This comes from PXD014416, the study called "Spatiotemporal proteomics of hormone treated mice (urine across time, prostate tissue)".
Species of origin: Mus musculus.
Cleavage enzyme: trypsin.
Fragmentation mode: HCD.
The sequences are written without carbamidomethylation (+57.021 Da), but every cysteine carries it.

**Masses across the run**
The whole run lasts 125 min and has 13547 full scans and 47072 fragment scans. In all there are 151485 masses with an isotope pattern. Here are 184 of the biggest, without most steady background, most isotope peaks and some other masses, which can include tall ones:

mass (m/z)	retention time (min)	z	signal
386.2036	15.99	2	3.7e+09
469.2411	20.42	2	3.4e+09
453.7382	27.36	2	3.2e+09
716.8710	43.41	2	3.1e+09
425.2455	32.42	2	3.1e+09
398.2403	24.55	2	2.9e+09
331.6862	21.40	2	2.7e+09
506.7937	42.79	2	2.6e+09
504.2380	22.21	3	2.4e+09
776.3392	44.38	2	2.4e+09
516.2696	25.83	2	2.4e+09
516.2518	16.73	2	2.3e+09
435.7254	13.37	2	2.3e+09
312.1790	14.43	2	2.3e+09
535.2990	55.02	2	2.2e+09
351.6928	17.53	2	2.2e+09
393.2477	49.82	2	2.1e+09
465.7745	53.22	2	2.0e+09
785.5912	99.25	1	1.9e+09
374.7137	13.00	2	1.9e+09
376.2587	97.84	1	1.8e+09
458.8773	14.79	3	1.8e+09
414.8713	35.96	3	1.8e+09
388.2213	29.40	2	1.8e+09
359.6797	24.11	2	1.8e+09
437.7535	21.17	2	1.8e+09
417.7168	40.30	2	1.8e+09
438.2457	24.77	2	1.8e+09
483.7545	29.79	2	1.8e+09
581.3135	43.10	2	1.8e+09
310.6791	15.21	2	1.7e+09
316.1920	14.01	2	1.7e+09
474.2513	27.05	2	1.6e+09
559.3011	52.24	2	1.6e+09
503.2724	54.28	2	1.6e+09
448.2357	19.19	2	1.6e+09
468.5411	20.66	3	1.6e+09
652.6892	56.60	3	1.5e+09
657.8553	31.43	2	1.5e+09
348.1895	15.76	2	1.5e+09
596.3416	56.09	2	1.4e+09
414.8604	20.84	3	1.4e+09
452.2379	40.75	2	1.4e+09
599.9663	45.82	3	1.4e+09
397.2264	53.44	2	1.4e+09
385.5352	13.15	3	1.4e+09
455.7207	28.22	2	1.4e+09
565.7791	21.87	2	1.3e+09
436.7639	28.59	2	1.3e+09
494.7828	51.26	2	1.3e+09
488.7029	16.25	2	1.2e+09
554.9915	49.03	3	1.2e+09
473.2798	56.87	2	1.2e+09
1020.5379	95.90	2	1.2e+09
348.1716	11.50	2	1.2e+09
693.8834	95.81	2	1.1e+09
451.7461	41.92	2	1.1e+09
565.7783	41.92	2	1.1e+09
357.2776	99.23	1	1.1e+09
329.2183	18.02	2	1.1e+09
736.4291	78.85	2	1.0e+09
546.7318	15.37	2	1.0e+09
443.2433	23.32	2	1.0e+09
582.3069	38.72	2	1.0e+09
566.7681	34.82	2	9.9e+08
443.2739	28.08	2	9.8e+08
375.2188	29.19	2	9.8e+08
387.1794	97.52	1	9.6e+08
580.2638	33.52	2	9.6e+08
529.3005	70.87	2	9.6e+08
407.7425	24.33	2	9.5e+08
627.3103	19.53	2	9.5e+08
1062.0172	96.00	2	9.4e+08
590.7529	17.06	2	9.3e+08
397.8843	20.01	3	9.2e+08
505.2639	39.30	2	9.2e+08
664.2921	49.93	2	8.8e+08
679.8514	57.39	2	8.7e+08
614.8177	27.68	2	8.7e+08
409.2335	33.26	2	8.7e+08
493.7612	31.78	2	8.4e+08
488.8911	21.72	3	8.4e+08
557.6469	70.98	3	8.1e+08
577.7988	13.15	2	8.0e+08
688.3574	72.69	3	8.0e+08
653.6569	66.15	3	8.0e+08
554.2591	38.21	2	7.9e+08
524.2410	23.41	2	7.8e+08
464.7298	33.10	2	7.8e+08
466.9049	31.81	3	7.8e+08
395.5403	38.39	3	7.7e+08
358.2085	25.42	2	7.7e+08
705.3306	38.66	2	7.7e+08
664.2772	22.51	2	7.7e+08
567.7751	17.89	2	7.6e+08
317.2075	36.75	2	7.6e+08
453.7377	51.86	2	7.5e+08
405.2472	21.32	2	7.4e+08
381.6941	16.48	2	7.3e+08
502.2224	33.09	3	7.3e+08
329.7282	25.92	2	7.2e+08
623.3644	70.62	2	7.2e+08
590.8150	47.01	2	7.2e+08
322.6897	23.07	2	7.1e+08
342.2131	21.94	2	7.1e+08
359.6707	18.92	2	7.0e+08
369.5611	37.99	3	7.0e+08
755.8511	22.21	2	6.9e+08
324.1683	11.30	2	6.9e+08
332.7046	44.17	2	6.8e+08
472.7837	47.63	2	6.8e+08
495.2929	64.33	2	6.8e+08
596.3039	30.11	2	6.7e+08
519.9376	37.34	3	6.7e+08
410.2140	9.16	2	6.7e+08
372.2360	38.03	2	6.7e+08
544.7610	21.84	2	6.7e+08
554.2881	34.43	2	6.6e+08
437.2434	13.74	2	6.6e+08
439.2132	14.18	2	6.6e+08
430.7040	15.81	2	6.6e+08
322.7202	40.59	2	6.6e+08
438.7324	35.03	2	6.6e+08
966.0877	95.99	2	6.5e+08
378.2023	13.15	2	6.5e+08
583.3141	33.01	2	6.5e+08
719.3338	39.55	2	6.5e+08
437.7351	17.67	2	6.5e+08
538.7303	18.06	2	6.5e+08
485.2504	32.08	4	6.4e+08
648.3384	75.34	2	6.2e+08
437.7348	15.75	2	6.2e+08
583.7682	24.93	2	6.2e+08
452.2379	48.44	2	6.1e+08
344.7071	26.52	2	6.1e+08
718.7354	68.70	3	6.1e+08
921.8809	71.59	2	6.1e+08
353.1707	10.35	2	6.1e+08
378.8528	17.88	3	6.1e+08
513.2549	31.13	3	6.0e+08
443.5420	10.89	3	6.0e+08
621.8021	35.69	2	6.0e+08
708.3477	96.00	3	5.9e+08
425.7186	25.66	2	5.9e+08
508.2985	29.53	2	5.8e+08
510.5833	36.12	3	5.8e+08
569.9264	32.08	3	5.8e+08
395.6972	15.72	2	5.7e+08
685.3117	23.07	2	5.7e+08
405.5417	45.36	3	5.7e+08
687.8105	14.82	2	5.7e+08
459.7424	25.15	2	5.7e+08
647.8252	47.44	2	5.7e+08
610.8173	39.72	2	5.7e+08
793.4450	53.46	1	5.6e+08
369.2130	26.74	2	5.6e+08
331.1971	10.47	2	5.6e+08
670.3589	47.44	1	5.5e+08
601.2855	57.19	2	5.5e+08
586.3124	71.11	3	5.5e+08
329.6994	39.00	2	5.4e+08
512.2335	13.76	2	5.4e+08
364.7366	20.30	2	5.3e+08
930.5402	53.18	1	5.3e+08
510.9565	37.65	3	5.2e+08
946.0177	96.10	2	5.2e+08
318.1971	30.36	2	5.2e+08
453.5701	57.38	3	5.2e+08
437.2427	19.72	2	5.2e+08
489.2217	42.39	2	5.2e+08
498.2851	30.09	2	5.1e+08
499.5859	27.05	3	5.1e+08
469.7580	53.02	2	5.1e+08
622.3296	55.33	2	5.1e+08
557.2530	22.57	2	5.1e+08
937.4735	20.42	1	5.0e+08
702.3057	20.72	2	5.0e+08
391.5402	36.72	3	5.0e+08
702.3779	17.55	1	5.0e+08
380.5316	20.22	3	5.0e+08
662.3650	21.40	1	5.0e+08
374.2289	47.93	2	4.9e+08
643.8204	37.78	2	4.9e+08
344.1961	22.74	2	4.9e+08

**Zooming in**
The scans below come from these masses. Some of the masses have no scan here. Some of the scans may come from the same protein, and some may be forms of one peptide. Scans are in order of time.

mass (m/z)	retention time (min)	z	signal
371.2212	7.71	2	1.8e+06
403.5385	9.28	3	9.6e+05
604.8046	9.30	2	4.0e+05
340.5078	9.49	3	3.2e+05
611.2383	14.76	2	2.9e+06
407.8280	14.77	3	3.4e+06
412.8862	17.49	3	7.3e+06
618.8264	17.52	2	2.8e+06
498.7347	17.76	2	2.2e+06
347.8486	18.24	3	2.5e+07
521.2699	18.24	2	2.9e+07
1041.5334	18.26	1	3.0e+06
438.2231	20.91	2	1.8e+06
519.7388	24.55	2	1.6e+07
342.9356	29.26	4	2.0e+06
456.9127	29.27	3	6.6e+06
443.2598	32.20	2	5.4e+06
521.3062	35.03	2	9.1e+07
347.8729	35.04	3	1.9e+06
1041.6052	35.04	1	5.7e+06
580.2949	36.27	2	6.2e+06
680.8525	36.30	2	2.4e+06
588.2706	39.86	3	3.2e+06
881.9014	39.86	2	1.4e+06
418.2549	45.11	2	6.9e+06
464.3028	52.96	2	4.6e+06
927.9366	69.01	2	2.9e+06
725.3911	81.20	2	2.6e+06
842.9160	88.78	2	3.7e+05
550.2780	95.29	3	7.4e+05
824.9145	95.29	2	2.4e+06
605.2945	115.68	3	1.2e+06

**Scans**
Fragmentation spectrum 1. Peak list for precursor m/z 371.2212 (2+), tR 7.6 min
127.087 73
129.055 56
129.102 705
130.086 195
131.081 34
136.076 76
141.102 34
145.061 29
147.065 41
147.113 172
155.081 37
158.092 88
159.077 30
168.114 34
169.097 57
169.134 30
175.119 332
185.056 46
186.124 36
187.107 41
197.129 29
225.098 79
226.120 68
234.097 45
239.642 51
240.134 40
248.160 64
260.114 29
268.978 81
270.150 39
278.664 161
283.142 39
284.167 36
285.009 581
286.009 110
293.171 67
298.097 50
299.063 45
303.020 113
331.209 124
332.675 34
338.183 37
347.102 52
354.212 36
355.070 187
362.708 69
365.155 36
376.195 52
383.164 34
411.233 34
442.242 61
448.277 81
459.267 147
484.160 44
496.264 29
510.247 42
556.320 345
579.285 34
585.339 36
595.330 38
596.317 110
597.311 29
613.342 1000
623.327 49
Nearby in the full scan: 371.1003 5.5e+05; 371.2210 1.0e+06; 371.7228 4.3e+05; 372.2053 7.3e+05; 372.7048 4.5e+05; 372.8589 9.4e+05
Plausible peptides:
* KGPQGVR [firm]
Protein: Keratin, type I cytoskeletal 18 (Krt18, P05784) (or a close relative)
Identified fragments:
y6	613.342
y5	556.320
y1	175.119
y5^2+	278.664
y4	459.267
y3	331.209
y6-17	596.317
y1-17	158.092
internal GP-28	127.087
prec-17^2+	362.708
b5-17^2+	226.120
y4-17	442.242
b2-17	169.097
y5-17^2+	270.150
internal GPQ	283.142
internal GP	155.081
b6^2+	284.167
b2	186.124
b2-18	168.114
b4	411.233

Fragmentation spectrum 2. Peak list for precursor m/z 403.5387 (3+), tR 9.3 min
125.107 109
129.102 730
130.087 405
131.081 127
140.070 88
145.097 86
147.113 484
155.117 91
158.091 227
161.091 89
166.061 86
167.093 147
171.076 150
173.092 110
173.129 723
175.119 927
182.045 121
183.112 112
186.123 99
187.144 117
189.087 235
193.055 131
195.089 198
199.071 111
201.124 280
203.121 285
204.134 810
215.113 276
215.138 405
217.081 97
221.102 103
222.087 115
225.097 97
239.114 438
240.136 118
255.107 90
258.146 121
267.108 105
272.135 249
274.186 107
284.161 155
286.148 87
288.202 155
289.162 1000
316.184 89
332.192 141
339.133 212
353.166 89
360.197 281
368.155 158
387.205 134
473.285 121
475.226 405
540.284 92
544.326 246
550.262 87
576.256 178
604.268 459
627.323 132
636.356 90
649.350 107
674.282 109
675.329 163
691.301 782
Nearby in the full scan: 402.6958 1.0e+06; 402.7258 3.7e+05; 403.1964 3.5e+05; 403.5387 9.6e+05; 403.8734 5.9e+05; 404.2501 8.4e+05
Plausible peptides:
* THETLSHAGQK [good]
Protein: Tumor protein D53 (Tpd52l1, O54818)
Identified fragments:
y1-18	129.102
y1	147.113
b2	239.114
y1-17	130.087
b3	368.155
y3	332.192
y6	627.323
y2-17	258.146
b2-18	221.102
y5	540.284

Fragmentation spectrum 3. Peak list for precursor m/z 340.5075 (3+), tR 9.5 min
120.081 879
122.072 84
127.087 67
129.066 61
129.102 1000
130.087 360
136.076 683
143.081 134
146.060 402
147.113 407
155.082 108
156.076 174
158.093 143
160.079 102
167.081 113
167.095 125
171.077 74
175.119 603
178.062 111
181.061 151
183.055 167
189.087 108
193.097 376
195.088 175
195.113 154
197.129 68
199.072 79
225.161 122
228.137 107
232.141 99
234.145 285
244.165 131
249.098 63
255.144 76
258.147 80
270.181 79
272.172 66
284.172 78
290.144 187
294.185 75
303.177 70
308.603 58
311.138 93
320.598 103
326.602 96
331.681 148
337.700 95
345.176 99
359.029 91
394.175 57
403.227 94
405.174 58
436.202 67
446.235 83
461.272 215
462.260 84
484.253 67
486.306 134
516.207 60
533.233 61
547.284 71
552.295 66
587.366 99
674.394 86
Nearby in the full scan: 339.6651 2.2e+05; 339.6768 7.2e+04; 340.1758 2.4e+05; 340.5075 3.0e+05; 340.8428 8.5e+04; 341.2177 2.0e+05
Plausible peptides:
* EDTSGNLRK [good]
Protein: Annexin A13 (Anxa13, Q99JG3)
Identified fragments:
y1-18	129.102
y1	147.113
y1-17	130.087
y5	587.366
y6^2+	337.700
y6	674.394
y5^2+	294.185

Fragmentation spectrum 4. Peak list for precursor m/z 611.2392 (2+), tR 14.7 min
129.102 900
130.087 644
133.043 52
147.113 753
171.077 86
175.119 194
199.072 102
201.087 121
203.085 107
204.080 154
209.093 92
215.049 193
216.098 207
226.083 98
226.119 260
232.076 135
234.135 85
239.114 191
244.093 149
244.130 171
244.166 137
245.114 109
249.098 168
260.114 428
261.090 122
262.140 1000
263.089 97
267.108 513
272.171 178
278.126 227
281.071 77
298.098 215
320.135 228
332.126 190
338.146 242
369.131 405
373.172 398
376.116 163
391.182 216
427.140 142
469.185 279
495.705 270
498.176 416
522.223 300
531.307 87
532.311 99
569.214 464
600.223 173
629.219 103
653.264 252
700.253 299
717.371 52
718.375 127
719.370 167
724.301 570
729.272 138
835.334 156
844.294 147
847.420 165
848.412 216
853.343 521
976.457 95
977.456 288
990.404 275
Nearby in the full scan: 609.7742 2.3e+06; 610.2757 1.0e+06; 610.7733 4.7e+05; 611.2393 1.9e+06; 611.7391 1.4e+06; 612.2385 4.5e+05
Plausible peptides:
* ACHEAMMEDK [firm]
Protein: Histo-blood group ABO system transferase (Abo, P38649)
Identified fragments:
y2	262.140
y1-18	129.102
y1	147.113
y1-17	130.087
y6	724.301
y7	853.343
internal HE	267.108
b5	569.214
b4	498.176
b3	369.131
y3-18	373.172
y4	522.223
b6	700.253
internal HEAM	469.185
y8	990.404
y8^2+	495.705
y5	653.264
internal HEA	338.146
internal HEA-18	320.135
y3	391.182
internal CH	298.098
internal HE-28	239.114
internal EAM	332.126
y2-18	244.130
internal HE-18	249.098
internal MED	376.116
y7-18	835.334
a2	204.080
internal CHE	427.140
b2	232.076
internal ME	261.090
internal EA	201.087
y2-17	245.114
internal AM	203.085
internal MM	263.089
imm C(cam)	133.043

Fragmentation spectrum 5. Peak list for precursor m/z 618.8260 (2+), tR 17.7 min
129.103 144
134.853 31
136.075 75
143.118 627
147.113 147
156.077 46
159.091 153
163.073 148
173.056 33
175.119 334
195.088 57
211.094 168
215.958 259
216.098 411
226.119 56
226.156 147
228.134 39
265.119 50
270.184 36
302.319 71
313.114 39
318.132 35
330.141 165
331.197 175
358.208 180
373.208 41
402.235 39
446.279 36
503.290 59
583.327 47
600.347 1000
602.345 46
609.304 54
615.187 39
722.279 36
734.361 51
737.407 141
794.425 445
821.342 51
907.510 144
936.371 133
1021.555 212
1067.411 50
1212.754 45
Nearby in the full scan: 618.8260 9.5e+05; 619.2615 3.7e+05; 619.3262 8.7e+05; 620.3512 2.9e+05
Plausible peptides:
* SQNLGHPGAVTR [firm]
Protein: Histo-blood group ABO system transferase (Abo, P38649)
Identified fragments:
y6	600.347
y8	794.425
b2	216.098
y1	175.119
y10	1021.555
y3-17	358.208
b3	330.141
y9	907.510
y7	737.407
y5	503.290
internal GH	195.088
internal PGA	226.119
b7	734.361
y6-17	583.327
internal NL	228.134
b3-17	313.114
y4	446.279

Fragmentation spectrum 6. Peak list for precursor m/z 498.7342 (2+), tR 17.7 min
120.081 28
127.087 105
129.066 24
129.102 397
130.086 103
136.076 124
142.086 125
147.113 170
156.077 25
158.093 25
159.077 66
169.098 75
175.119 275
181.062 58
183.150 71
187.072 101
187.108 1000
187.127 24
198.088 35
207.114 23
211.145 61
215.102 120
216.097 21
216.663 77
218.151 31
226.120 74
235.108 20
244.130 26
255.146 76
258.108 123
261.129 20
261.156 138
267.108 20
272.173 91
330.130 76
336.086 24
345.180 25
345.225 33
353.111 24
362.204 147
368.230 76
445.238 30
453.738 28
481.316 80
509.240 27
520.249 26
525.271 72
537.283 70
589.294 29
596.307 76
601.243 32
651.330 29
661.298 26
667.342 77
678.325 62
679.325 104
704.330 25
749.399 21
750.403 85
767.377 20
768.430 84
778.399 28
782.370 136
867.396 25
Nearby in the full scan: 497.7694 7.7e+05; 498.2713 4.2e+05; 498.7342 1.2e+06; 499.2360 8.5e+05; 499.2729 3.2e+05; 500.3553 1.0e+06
Plausible peptides:
* DVDAAYTNK [firm]
Protein: Keratin, type II cytoskeletal 7 (Krt7, Q9DCV7) (or a close relative)
Identified fragments:
a2	187.108
y1-18	129.102
y1	147.113
y3	362.204
y2	261.156
y7	782.370
imm Y	136.076
internal DAA	258.108
b2	215.102
y1-17	130.086
internal DA	187.072
y6	667.342
b3	330.130
y5	596.307
y4	525.271
internal DA-28	159.077
internal TN-18	198.088
y2-17	244.130
y3-17	345.180
internal AY-28	207.114
internal TN	216.097
internal AY	235.108

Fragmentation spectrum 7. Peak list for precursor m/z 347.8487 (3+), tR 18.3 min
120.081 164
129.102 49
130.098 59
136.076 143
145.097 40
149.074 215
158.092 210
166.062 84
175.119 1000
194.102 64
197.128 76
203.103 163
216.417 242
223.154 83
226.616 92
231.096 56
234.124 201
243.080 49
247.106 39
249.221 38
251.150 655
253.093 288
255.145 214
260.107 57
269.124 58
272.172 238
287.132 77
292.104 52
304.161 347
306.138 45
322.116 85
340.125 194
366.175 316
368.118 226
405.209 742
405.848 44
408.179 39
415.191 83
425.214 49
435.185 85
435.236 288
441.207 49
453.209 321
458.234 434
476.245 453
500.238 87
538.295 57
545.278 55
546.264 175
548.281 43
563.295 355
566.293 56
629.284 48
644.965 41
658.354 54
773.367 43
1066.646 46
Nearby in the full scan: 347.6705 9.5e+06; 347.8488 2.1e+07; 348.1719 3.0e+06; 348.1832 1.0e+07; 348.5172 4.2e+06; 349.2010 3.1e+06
Plausible peptides:
* LHDSLATER [firm]
Protein: Signal peptidase complex subunit 2 (Spcs2, Q9CYN2)
Identified fragments:
y1	175.119
y3	405.209
b2	251.150
y4	476.245
y4-18	458.234
y2	304.161
b4	453.209
b3	366.175
internal HD	253.093
y1-17	158.092
internal HDS	340.125
internal TE-28	203.103
internal HDS-18	322.116
a2	223.154
y2-17	287.132
y3-18^2+	194.102
a5	538.295
b5	566.293
internal TE	231.096
y6-18	658.354
a4	425.214
b5-18	548.281

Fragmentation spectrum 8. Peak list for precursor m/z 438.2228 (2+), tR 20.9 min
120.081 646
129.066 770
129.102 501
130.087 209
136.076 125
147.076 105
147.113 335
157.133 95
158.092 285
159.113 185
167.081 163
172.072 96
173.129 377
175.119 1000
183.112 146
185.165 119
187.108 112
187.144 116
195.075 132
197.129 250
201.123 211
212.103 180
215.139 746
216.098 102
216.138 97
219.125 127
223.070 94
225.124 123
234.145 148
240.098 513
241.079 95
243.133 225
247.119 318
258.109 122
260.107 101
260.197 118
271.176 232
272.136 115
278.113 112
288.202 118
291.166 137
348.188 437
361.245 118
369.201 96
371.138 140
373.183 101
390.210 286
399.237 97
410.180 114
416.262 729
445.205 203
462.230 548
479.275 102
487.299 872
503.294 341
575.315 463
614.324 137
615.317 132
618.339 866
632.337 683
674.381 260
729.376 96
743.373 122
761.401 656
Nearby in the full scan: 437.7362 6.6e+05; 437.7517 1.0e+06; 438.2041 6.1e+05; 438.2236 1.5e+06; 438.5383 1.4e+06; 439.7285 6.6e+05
Plausible peptides:
* EQMAGALR [firm]
Protein: KN motif and ankyrin repeat domain-containing protein 2 (Kank2, Q8BX02)
Identified fragments:
y1	175.119
y5	487.299
y6	618.339
y4	416.262
b2-18	240.098
y1-17	158.092
y2-17	271.176
b3-18	371.138
b2	258.109
y2	288.202
internal MAG	260.107
y4-17	399.237
y7-17	729.376
b2-17	241.079

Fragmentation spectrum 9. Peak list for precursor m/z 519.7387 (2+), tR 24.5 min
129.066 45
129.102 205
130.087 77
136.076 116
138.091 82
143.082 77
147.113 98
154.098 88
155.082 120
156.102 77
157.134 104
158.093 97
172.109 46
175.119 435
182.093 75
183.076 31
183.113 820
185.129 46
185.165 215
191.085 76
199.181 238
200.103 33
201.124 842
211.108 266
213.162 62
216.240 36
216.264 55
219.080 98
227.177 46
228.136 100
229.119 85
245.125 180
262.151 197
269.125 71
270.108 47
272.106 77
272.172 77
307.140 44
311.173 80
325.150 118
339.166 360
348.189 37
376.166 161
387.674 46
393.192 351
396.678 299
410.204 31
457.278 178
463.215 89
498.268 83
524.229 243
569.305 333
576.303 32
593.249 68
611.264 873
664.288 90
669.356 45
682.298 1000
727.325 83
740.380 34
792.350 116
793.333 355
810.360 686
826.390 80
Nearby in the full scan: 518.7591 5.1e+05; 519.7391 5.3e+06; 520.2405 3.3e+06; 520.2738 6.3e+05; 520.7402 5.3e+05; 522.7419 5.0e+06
Plausible peptides:
* EVQASMMSR [firm]
Protein: Cytoskeleton-associated protein 4 (Ckap4, Q8BMK4)
Identified fragments:
y6	682.298
y5	611.264
a2	201.124
y7	810.360
y1	175.119
b3-18	339.166
y7-17	793.333
y3	393.192
y7-18^2+	396.678
b2-18	211.108
y4	524.229
y2	262.151
y2-17	245.125
y3-17	376.166
y7-18	792.350
internal VQ	228.136
internal SM	219.080
y1-17	158.093
y6-18	664.288
b2	229.119
internal SM-28	191.085
y5-18	593.249
internal QA-28	172.109
internal QA	200.103
b4-18	410.204

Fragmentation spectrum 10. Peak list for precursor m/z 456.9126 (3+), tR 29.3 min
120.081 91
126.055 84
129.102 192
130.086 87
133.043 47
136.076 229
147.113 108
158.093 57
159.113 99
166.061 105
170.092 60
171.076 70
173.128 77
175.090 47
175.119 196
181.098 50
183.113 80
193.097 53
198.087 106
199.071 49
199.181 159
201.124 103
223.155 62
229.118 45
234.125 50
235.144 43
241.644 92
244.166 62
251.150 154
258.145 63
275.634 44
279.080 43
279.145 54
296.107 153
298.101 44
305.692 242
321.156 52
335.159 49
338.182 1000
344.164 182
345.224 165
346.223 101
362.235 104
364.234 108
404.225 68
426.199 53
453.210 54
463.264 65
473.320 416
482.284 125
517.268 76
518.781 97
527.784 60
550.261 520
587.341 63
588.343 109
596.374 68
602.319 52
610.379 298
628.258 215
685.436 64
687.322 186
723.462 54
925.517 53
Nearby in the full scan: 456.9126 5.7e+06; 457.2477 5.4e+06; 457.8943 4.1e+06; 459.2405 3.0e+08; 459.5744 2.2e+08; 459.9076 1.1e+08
Plausible peptides:
* QSVESDIHGLRK [firm]
Protein: Keratin, type I cytoskeletal 18 (Krt18, P05784) (or a close relative)
Identified fragments:
y4	473.320
y5	610.379
y5^2+	305.692
b6-18	628.258
y1-18	129.102
y1	147.113
b2-18	198.087
y6^2+	362.235
y9-18^2+	518.781
y1-17	130.086
y8^2+	463.264
y9^2+	527.784
y6	723.462
internal SDIH	453.210
y8	925.517
b4-18	426.199
b2-17	199.071

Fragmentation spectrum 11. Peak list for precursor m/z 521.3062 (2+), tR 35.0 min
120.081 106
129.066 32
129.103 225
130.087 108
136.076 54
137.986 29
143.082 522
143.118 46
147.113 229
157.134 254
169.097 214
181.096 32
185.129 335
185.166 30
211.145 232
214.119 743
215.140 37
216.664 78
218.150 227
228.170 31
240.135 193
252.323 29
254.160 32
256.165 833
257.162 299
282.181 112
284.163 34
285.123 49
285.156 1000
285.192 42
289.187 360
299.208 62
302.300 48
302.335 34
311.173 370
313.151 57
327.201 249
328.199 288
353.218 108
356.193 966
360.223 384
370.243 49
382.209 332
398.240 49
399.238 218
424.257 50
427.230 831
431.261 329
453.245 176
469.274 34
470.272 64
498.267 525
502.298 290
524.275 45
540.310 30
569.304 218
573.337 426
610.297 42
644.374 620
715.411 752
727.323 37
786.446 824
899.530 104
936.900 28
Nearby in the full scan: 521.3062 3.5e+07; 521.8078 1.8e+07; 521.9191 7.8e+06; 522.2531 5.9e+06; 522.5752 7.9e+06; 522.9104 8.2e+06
Plausible peptides:
* AAIAAAAAAAAAK [firm]
Protein: Large ribosomal subunit protein eL14 (Rpl14, Q9CR57)
Identified fragments:
internal AAAA	285.156
b3	256.165
y10	786.446
y9	715.411
internal AAA	214.119
y8	644.374
b2	143.082
y7	573.337
y4	360.223
y3	289.187
internal AI	185.129
y5	431.261
y6	502.298
internal AI-28	157.134
b4	327.201
y1	147.113
y2	218.150
y1-18	129.103
y1-17	130.087
y11	899.530
a4	299.208
a5	370.243
b5	398.240
b6	469.274
a3	228.170
b7	540.310

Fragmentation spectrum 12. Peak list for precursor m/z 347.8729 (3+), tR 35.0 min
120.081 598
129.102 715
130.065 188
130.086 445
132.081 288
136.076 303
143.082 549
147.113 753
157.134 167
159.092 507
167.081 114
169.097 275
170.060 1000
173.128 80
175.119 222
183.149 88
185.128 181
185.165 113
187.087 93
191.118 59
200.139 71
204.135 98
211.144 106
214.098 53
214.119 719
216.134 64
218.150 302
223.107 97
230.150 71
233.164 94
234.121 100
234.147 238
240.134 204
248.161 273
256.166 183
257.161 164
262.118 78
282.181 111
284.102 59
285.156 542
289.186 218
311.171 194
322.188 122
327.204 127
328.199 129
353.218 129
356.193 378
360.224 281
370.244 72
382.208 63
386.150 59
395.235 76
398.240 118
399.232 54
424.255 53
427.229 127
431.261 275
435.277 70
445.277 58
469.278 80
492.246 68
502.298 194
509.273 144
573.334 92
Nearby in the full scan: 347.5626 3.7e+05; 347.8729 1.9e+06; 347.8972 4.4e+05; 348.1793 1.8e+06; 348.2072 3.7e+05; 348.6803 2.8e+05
The same neutral mass as scan 11, at another charge and at about the same time. Shared peaks include that scan's b6, y1, y2, y3, y4, y5, y6 and y7.
Plausible peptides:
* AAIAAAAAAAAAK [firm]
Protein: Large ribosomal subunit protein eL14 (Rpl14, Q9CR57)
Identified fragments:
y1	147.113
internal AAA	214.119
y1-18	129.102
b2	143.082
internal AAAA	285.156
y1-17	130.086
y2	218.150
y4	360.224
y5	431.261
y3	289.186
y6	502.298
b3	256.166
b4	327.204
b5	398.240
y7	573.334
b6	469.278
a5	370.244
y2-18	200.139
y5^2+	216.134

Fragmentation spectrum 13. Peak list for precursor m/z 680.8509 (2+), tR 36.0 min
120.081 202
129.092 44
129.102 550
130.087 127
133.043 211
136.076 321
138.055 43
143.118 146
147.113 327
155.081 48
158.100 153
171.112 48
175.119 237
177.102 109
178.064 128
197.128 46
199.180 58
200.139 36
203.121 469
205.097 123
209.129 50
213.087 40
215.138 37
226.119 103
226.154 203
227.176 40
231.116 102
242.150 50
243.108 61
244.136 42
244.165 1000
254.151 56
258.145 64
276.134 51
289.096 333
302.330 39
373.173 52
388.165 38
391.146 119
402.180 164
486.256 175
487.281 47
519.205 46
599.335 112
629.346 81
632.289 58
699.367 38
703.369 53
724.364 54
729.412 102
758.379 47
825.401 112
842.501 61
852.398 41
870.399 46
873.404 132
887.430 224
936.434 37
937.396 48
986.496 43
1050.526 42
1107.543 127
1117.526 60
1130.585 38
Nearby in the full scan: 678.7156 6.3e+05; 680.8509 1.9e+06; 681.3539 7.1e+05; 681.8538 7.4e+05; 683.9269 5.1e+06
Plausible peptides:
* MVCQILEKDPK [firm]
Protein: Palmitoyl-protein thioesterase 1 (Ppt1, O88531)
Identified fragments:
y2	244.165
y1-18	129.102
a2	203.121
y1	147.113
imm C(cam)	133.043
y2-18	226.154
internal LEKD	486.256
internal CQI	402.180
y1-17	130.087
b3	391.146
y6	729.412
b2	231.116
y7	842.501
b9	1117.526
b5	632.289
internal EKD	373.173
b4	519.205
internal VCQ	388.165
y9	1130.585

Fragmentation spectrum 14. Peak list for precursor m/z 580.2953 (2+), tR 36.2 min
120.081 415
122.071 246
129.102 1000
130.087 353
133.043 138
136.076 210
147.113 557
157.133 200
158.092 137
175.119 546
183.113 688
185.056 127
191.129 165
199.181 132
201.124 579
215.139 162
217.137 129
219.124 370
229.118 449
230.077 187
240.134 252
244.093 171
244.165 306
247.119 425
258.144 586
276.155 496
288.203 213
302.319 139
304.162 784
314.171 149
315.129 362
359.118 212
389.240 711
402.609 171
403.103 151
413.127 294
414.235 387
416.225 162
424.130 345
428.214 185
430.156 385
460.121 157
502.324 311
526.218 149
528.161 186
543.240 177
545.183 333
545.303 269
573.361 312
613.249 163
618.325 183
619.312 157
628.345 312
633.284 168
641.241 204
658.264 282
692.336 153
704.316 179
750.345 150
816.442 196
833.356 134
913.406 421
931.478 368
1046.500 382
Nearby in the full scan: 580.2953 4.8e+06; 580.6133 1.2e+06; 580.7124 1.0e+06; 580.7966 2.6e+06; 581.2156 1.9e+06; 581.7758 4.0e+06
Plausible peptides:
* LDDNEALIEK [firm]
Protein: Signal recognition particle subunit SRP54 (Srp54, P14576)
Identified fragments:
y1-18	129.102
y3	389.240
y2-18	258.144
a2	201.124
y1	147.113
y2	276.155
b2	229.118
internal DNEA	430.156
y9	1046.500
y8	931.478
internal NEA	315.129
y1-17	130.087
y5	573.361
y4	502.324
b6	658.264
internal DNE	359.118
b6-17	641.241
y7	816.442
internal NEAL	428.214
internal EAL	314.171

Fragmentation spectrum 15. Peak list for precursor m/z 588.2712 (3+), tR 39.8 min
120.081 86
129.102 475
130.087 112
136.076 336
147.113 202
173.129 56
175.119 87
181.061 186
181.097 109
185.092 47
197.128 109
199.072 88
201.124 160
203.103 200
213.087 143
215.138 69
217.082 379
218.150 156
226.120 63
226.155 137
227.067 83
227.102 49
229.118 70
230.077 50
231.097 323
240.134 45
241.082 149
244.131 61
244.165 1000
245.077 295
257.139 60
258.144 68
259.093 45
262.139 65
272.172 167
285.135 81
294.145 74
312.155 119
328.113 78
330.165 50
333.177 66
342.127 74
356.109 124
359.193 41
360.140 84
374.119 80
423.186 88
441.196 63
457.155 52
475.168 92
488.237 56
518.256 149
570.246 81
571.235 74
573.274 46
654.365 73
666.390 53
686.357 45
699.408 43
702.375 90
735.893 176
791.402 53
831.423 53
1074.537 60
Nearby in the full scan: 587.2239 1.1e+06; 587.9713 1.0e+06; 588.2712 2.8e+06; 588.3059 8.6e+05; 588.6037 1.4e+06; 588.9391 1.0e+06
Plausible peptides:
* DEEDTVDKELAGQDAK [firm]
Protein: Annexin A13 (Anxa13, Q99JG3)
Identified fragments:
y1-18	129.102
a2	217.082
b2	245.077
y1	147.113
y2-17	201.124
y2	218.150
y5	518.256
b3-18	356.109
y1-17	130.087
internal EEDT	475.168
y7	702.375
b2-18	227.067
b3	374.119
y3	333.177
y10	1074.537
y8	831.423

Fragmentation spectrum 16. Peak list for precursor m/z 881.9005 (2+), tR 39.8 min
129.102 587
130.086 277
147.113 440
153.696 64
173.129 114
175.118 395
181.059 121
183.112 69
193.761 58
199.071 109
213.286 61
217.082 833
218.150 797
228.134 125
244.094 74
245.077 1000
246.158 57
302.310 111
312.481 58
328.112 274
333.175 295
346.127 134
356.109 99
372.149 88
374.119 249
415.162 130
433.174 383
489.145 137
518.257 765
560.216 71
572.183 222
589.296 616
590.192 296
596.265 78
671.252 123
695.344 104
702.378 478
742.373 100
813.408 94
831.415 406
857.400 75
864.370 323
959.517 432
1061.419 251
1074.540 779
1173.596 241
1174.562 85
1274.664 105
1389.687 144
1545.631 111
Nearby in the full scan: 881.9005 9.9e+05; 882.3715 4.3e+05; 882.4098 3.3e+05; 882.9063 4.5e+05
The same neutral mass as scan 15, at another charge and at about the same time. Recurring here: that scan's b3, y1, y2, y3, y5, y7, y8 and y10.
Plausible peptides:
* DEEDTVDKELAGQDAK [firm]
Protein: Annexin A13 (Anxa13, Q99JG3)
Identified fragments:
b2	245.077
a2	217.082
y2	218.150
y10	1074.540
y5	518.257
y6	589.296
y1-18	129.102
y7	702.378
y1	147.113
y9	959.517
y8	831.415
b5	590.192
y3	333.175
y1-17	130.086
b9	1061.419
b3	374.119
y11	1173.596
b5-18	572.183
y13	1389.687
b4	489.145
a3	346.127
b6-18	671.252
b14	1545.631
y12	1274.664
y13^2+	695.344
b3-18	356.109
y8-18	813.408
internal AGQD	372.149
internal QD	244.094

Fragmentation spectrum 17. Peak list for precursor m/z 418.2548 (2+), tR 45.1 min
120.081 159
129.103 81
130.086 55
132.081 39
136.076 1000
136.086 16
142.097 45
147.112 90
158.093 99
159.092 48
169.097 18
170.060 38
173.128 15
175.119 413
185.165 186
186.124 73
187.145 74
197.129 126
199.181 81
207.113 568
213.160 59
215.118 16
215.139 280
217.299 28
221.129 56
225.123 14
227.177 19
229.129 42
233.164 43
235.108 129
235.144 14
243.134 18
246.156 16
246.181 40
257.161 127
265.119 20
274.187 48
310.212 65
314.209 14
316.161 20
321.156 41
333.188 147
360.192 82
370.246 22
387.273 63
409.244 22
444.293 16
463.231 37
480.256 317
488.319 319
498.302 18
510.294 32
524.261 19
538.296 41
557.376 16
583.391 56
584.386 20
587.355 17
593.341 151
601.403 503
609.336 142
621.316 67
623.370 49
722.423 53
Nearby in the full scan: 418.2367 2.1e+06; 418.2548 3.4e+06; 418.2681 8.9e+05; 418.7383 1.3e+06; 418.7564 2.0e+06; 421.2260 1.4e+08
Plausible peptides:
* AYLTIVR [firm]
Protein: Annexin A13 (Anxa13, Q99JG3)
Identified fragments:
imm Y	136.076
a2	207.113
y5	601.403
y1	175.119
y4	488.319
internal LT	215.139
internal IV-28	185.165
b2	235.108
y2-17	257.161
internal LT-18	197.129
y1-17	158.093
internal LT-28	187.145
y3	387.273
internal IV	213.160
y5-18	583.391
y2	274.187
y3-17	370.246
internal TIV	314.209

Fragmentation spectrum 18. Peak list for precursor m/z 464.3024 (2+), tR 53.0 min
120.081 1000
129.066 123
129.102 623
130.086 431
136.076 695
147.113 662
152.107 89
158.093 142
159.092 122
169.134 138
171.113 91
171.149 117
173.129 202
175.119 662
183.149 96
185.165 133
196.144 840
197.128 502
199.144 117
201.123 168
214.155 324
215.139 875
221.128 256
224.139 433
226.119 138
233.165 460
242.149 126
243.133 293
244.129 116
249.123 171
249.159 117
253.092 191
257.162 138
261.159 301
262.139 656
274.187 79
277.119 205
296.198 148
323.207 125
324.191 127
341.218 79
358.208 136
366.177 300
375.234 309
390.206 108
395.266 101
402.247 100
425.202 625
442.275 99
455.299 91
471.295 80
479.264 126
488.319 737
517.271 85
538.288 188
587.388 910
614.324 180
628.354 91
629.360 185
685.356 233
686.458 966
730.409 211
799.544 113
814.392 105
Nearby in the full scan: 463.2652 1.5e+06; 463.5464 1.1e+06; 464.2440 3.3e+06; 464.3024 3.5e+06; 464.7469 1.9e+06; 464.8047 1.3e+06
Plausible peptides:
* QLVVLTVR [firm]
Protein: Histo-blood group ABO system transferase (Abo, P38649)
Identified fragments:
y6	686.458
y5	587.388
y4	488.319
y1	175.119
b2-18	224.139
a2	214.155
y3	375.234
y1-17	158.093
y2-17	257.162
y3-17	358.208
b3-17	324.191
b2	242.149
b3-18	323.207
y7	799.544
prec-18^2+	455.299
y4-17	471.295
b3	341.218
y2	274.187

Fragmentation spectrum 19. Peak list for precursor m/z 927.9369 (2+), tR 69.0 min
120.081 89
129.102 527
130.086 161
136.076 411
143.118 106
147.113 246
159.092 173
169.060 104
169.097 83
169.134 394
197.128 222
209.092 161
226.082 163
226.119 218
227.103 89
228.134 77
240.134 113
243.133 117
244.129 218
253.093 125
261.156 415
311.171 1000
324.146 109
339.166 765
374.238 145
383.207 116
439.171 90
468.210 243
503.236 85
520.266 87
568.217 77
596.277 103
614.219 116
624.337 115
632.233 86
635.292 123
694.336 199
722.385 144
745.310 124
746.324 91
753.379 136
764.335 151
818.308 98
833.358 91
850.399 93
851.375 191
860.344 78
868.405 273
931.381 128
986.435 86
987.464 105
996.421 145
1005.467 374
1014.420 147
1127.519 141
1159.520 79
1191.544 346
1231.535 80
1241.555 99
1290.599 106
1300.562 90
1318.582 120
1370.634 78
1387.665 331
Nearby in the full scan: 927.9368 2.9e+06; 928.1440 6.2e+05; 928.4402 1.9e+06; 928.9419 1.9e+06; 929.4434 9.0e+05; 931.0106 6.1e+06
Plausible peptides:
* AN(-17.03)GIEPVWHDESYLNK [fair]
Protein: Histo-blood group ABO system transferase (Abo, P38649), if the peptide is right
Identified fragments:
a4	311.171
b4	339.166
y1-18	129.102
y2	261.156
imm Y	136.076
internal PV-28	169.134
y8	1005.467
y9	1191.544
y11	1387.665
y7	868.405
y1	147.113
b5	468.210
internal PV	197.128
y2-17	244.129
y11^2+	694.336
y7-17	851.375
imm W	159.092
b3	226.082
y1-17	130.086
internal EP-18	209.092
internal PVWHDE	764.335
y3	374.238
y6	753.379
internal HD	253.093
internal PVWHD	635.292
b12	1318.582
internal IE	243.133
internal PVW	383.207
y5	624.337
internal WH	324.146
y10	1290.599
b9	987.464
b2	169.060
y9^2+	596.277
internal WHD	439.171
b12-18	1300.562
internal EP	227.103
internal PVWH	520.266
y8^2+	503.236
b11	1231.535
y11-17	1370.634
internal WHDE	568.217
internal LN	228.134

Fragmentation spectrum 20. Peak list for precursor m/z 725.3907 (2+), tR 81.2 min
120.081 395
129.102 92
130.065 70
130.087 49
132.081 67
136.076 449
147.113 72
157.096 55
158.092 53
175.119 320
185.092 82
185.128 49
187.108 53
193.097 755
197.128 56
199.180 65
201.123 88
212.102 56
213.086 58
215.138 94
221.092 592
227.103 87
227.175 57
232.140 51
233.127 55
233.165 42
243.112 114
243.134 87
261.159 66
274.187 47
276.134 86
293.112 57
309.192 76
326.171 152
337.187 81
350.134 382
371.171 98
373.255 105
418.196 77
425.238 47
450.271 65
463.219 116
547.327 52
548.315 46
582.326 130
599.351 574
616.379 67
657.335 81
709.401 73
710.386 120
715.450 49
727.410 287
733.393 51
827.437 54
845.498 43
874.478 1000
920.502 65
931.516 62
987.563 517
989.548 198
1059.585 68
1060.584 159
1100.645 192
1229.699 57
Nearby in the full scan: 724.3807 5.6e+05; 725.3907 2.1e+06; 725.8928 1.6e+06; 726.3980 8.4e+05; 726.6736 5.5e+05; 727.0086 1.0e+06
Plausible peptides:
* GYELLFQPEVVR [firm]
Protein: Catenin delta-1 (Ctnnd1, P30999)
Identified fragments:
y7	874.478
a2	193.097
b2	221.092
y5	599.351
y8	987.563
imm Y	136.076
imm F	120.081
b3	350.134
y1	175.119
y6	727.410
y9	1100.645
internal PEV	326.171
y5-17	582.326
y6-17	710.386
b4	463.219
y3	373.255
internal EL-28	215.138
internal PE	227.103
internal EL	243.134
internal FQ	276.134
y6-18	709.401
internal LF	261.159
internal LL-28	199.180
internal YE	293.112
y10	1229.699
internal LL	227.175
y1-17	158.092
y2	274.187
internal PEVV	425.238
internal LF-28	233.165

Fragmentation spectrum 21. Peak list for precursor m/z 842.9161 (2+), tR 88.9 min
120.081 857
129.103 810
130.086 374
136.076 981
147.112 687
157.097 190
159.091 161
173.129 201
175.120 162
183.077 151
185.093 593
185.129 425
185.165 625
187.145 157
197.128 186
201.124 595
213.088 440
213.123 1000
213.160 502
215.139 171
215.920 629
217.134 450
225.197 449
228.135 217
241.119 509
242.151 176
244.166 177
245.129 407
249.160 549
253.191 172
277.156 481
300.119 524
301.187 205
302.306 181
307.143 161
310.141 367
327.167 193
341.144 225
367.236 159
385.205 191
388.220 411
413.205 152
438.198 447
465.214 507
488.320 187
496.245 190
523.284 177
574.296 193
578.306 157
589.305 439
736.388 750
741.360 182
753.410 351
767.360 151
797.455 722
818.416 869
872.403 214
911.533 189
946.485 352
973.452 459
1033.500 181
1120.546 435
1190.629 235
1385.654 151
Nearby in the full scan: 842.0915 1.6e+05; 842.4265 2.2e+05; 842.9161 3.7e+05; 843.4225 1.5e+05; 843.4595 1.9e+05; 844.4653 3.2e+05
Plausible peptides:
* VLSPSDLTMYLSACK [firm]
Protein: Protein DOP1B (Dop1b, Q3UHQ6)
Identified fragments:
imm Y	136.076
y1-18	129.103
y1	147.112
a2	185.165
internal PSD	300.119
y4	465.214
b2	213.160
y8	973.452
y1-17	130.086
y7	872.403
y6	741.360
y2	307.143
y5	578.306
internal PSDL	413.205
y12	1385.654

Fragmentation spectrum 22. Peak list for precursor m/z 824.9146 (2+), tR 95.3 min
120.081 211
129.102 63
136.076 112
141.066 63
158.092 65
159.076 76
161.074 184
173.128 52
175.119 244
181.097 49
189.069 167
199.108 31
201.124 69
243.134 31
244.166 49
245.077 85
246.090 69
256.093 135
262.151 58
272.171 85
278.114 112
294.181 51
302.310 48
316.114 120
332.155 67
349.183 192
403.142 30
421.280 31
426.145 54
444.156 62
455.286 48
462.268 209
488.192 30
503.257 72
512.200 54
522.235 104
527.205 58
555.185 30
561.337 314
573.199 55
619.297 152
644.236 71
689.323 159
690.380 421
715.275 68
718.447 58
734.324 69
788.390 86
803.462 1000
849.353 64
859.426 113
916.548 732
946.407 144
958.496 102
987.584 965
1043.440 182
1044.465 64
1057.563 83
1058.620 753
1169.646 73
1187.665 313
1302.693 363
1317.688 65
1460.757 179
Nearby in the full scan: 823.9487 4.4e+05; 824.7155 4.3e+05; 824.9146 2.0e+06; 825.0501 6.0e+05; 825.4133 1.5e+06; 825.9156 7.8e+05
Plausible peptides:
* GMGTDEAAIIEVLSSR [firm]
Protein: Annexin A13 (Anxa13, Q99JG3)
Identified fragments:
y7	803.462
y9	987.584
y10	1058.620
y8	916.548
y6	690.380
y12	1302.693
y5	561.337
y11	1187.665
y1	175.119
y4	462.268
y3	349.183
a2	161.074
y14	1460.757
b2	189.069
internal DEA	316.114
internal DE	245.077
internal GT	159.076
y11-18	1169.646
b7-18	644.236
internal LS	201.124
b3	246.090
b8-18	715.275
y3-17	332.155
y1-17	158.092
internal GT-18	141.066
b5-18	444.156
y2	262.151
b6-18	573.199
internal LS-28	173.128
internal IIEV	455.286
internal IE	243.134
Looks chimeric with: LPPLPVTPGMEGAGVVVAVGEGVGDR, 3+, precursor 825.11. Ions: b4 421.280, y5 503.257, y7 689.323, b7 718.447, y8 788.390, y9 859.426, y10 958.496, y11 1057.563, b14 1317.688

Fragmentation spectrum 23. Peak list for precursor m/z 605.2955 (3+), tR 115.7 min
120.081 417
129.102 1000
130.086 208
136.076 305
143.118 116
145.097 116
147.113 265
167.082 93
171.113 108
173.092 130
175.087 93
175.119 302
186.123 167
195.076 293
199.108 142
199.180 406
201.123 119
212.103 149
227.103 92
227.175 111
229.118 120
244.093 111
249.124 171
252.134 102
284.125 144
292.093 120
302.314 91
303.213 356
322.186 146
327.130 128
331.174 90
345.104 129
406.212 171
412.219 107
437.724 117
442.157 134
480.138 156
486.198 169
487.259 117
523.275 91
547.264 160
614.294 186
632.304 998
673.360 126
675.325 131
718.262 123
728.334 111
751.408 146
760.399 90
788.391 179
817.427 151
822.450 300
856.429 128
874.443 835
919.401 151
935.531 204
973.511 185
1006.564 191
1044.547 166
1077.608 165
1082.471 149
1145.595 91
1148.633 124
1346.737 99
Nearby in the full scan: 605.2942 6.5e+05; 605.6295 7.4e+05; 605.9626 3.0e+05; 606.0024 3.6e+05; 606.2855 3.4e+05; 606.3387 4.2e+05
Plausible peptides: none found

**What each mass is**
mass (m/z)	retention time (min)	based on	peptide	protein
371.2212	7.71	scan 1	KGPQGVR	Krt18 (or a close relative)
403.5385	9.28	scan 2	THETLSHAGQK	Tpd52l1
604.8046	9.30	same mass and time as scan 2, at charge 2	THETLSHAGQK	Tpd52l1
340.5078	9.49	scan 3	EDTSGNLRK	Anxa13
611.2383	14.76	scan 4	ACHEAMMEDK	Abo
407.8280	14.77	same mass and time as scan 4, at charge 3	ACHEAMMEDK	Abo
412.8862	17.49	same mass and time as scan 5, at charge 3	SQNLGHPGAVTR	Abo
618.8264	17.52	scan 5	SQNLGHPGAVTR	Abo
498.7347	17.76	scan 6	DVDAAYTNK	Krt7 (or a close relative)
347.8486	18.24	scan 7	LHDSLATER	Spcs2
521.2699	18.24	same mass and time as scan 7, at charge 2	LHDSLATER	Spcs2
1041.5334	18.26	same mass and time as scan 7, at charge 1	LHDSLATER	Spcs2
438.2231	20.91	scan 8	EQMAGALR	Kank2
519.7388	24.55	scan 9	EVQASMMSR	Ckap4
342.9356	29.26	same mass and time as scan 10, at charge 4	QSVESDIHGLRK	Krt18 (or a close relative)
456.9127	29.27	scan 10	QSVESDIHGLRK	Krt18 (or a close relative)
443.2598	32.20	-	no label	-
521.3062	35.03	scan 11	AAIAAAAAAAAAK	Rpl14
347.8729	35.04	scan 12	AAIAAAAAAAAAK	Rpl14
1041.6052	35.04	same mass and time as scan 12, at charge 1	AAIAAAAAAAAAK	Rpl14
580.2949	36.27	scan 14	LDDNEALIEK	Srp54
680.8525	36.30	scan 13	MVCQILEKDPK	Ppt1
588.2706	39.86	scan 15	DEEDTVDKELAGQDAK	Anxa13
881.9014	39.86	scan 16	DEEDTVDKELAGQDAK	Anxa13
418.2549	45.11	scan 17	AYLTIVR	Anxa13
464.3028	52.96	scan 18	QLVVLTVR	Abo
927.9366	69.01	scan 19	AN(-17.03)GIEPVWHDESYLNK (uncertain)	Abo, if the peptide is right
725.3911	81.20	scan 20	GYELLFQPEVVR	Ctnnd1
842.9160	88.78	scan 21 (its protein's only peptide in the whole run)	VLSPSDLTMYLSACK	Dop1b (rests on one peptide)
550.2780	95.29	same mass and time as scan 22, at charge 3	GMGTDEAAIIEVLSSR	Anxa13
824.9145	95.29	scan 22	GMGTDEAAIIEVLSSR	Anxa13
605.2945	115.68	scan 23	no label	-

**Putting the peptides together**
- Scans 1 and 10: 2 peptides of Keratin, type I cytoskeletal 18 (Krt18, P05784). These scans cover residues 111-117 and 169-180 of its 423 residues.
- Scans 3, 15, 16, 17 and 22: 4 peptides of Annexin A13 (Anxa13, Q99JG3). These scans cover residues 30-45, 143-151, 162-177 and 236-242 of its 317 residues.
- Scans 4, 5 and 18: 3 peptides of Histo-blood group ABO system transferase (Abo, P38649). These scans cover residues 36-47, 148-155 and 262-271 of its 332 residues. Scan 19 may belong here too.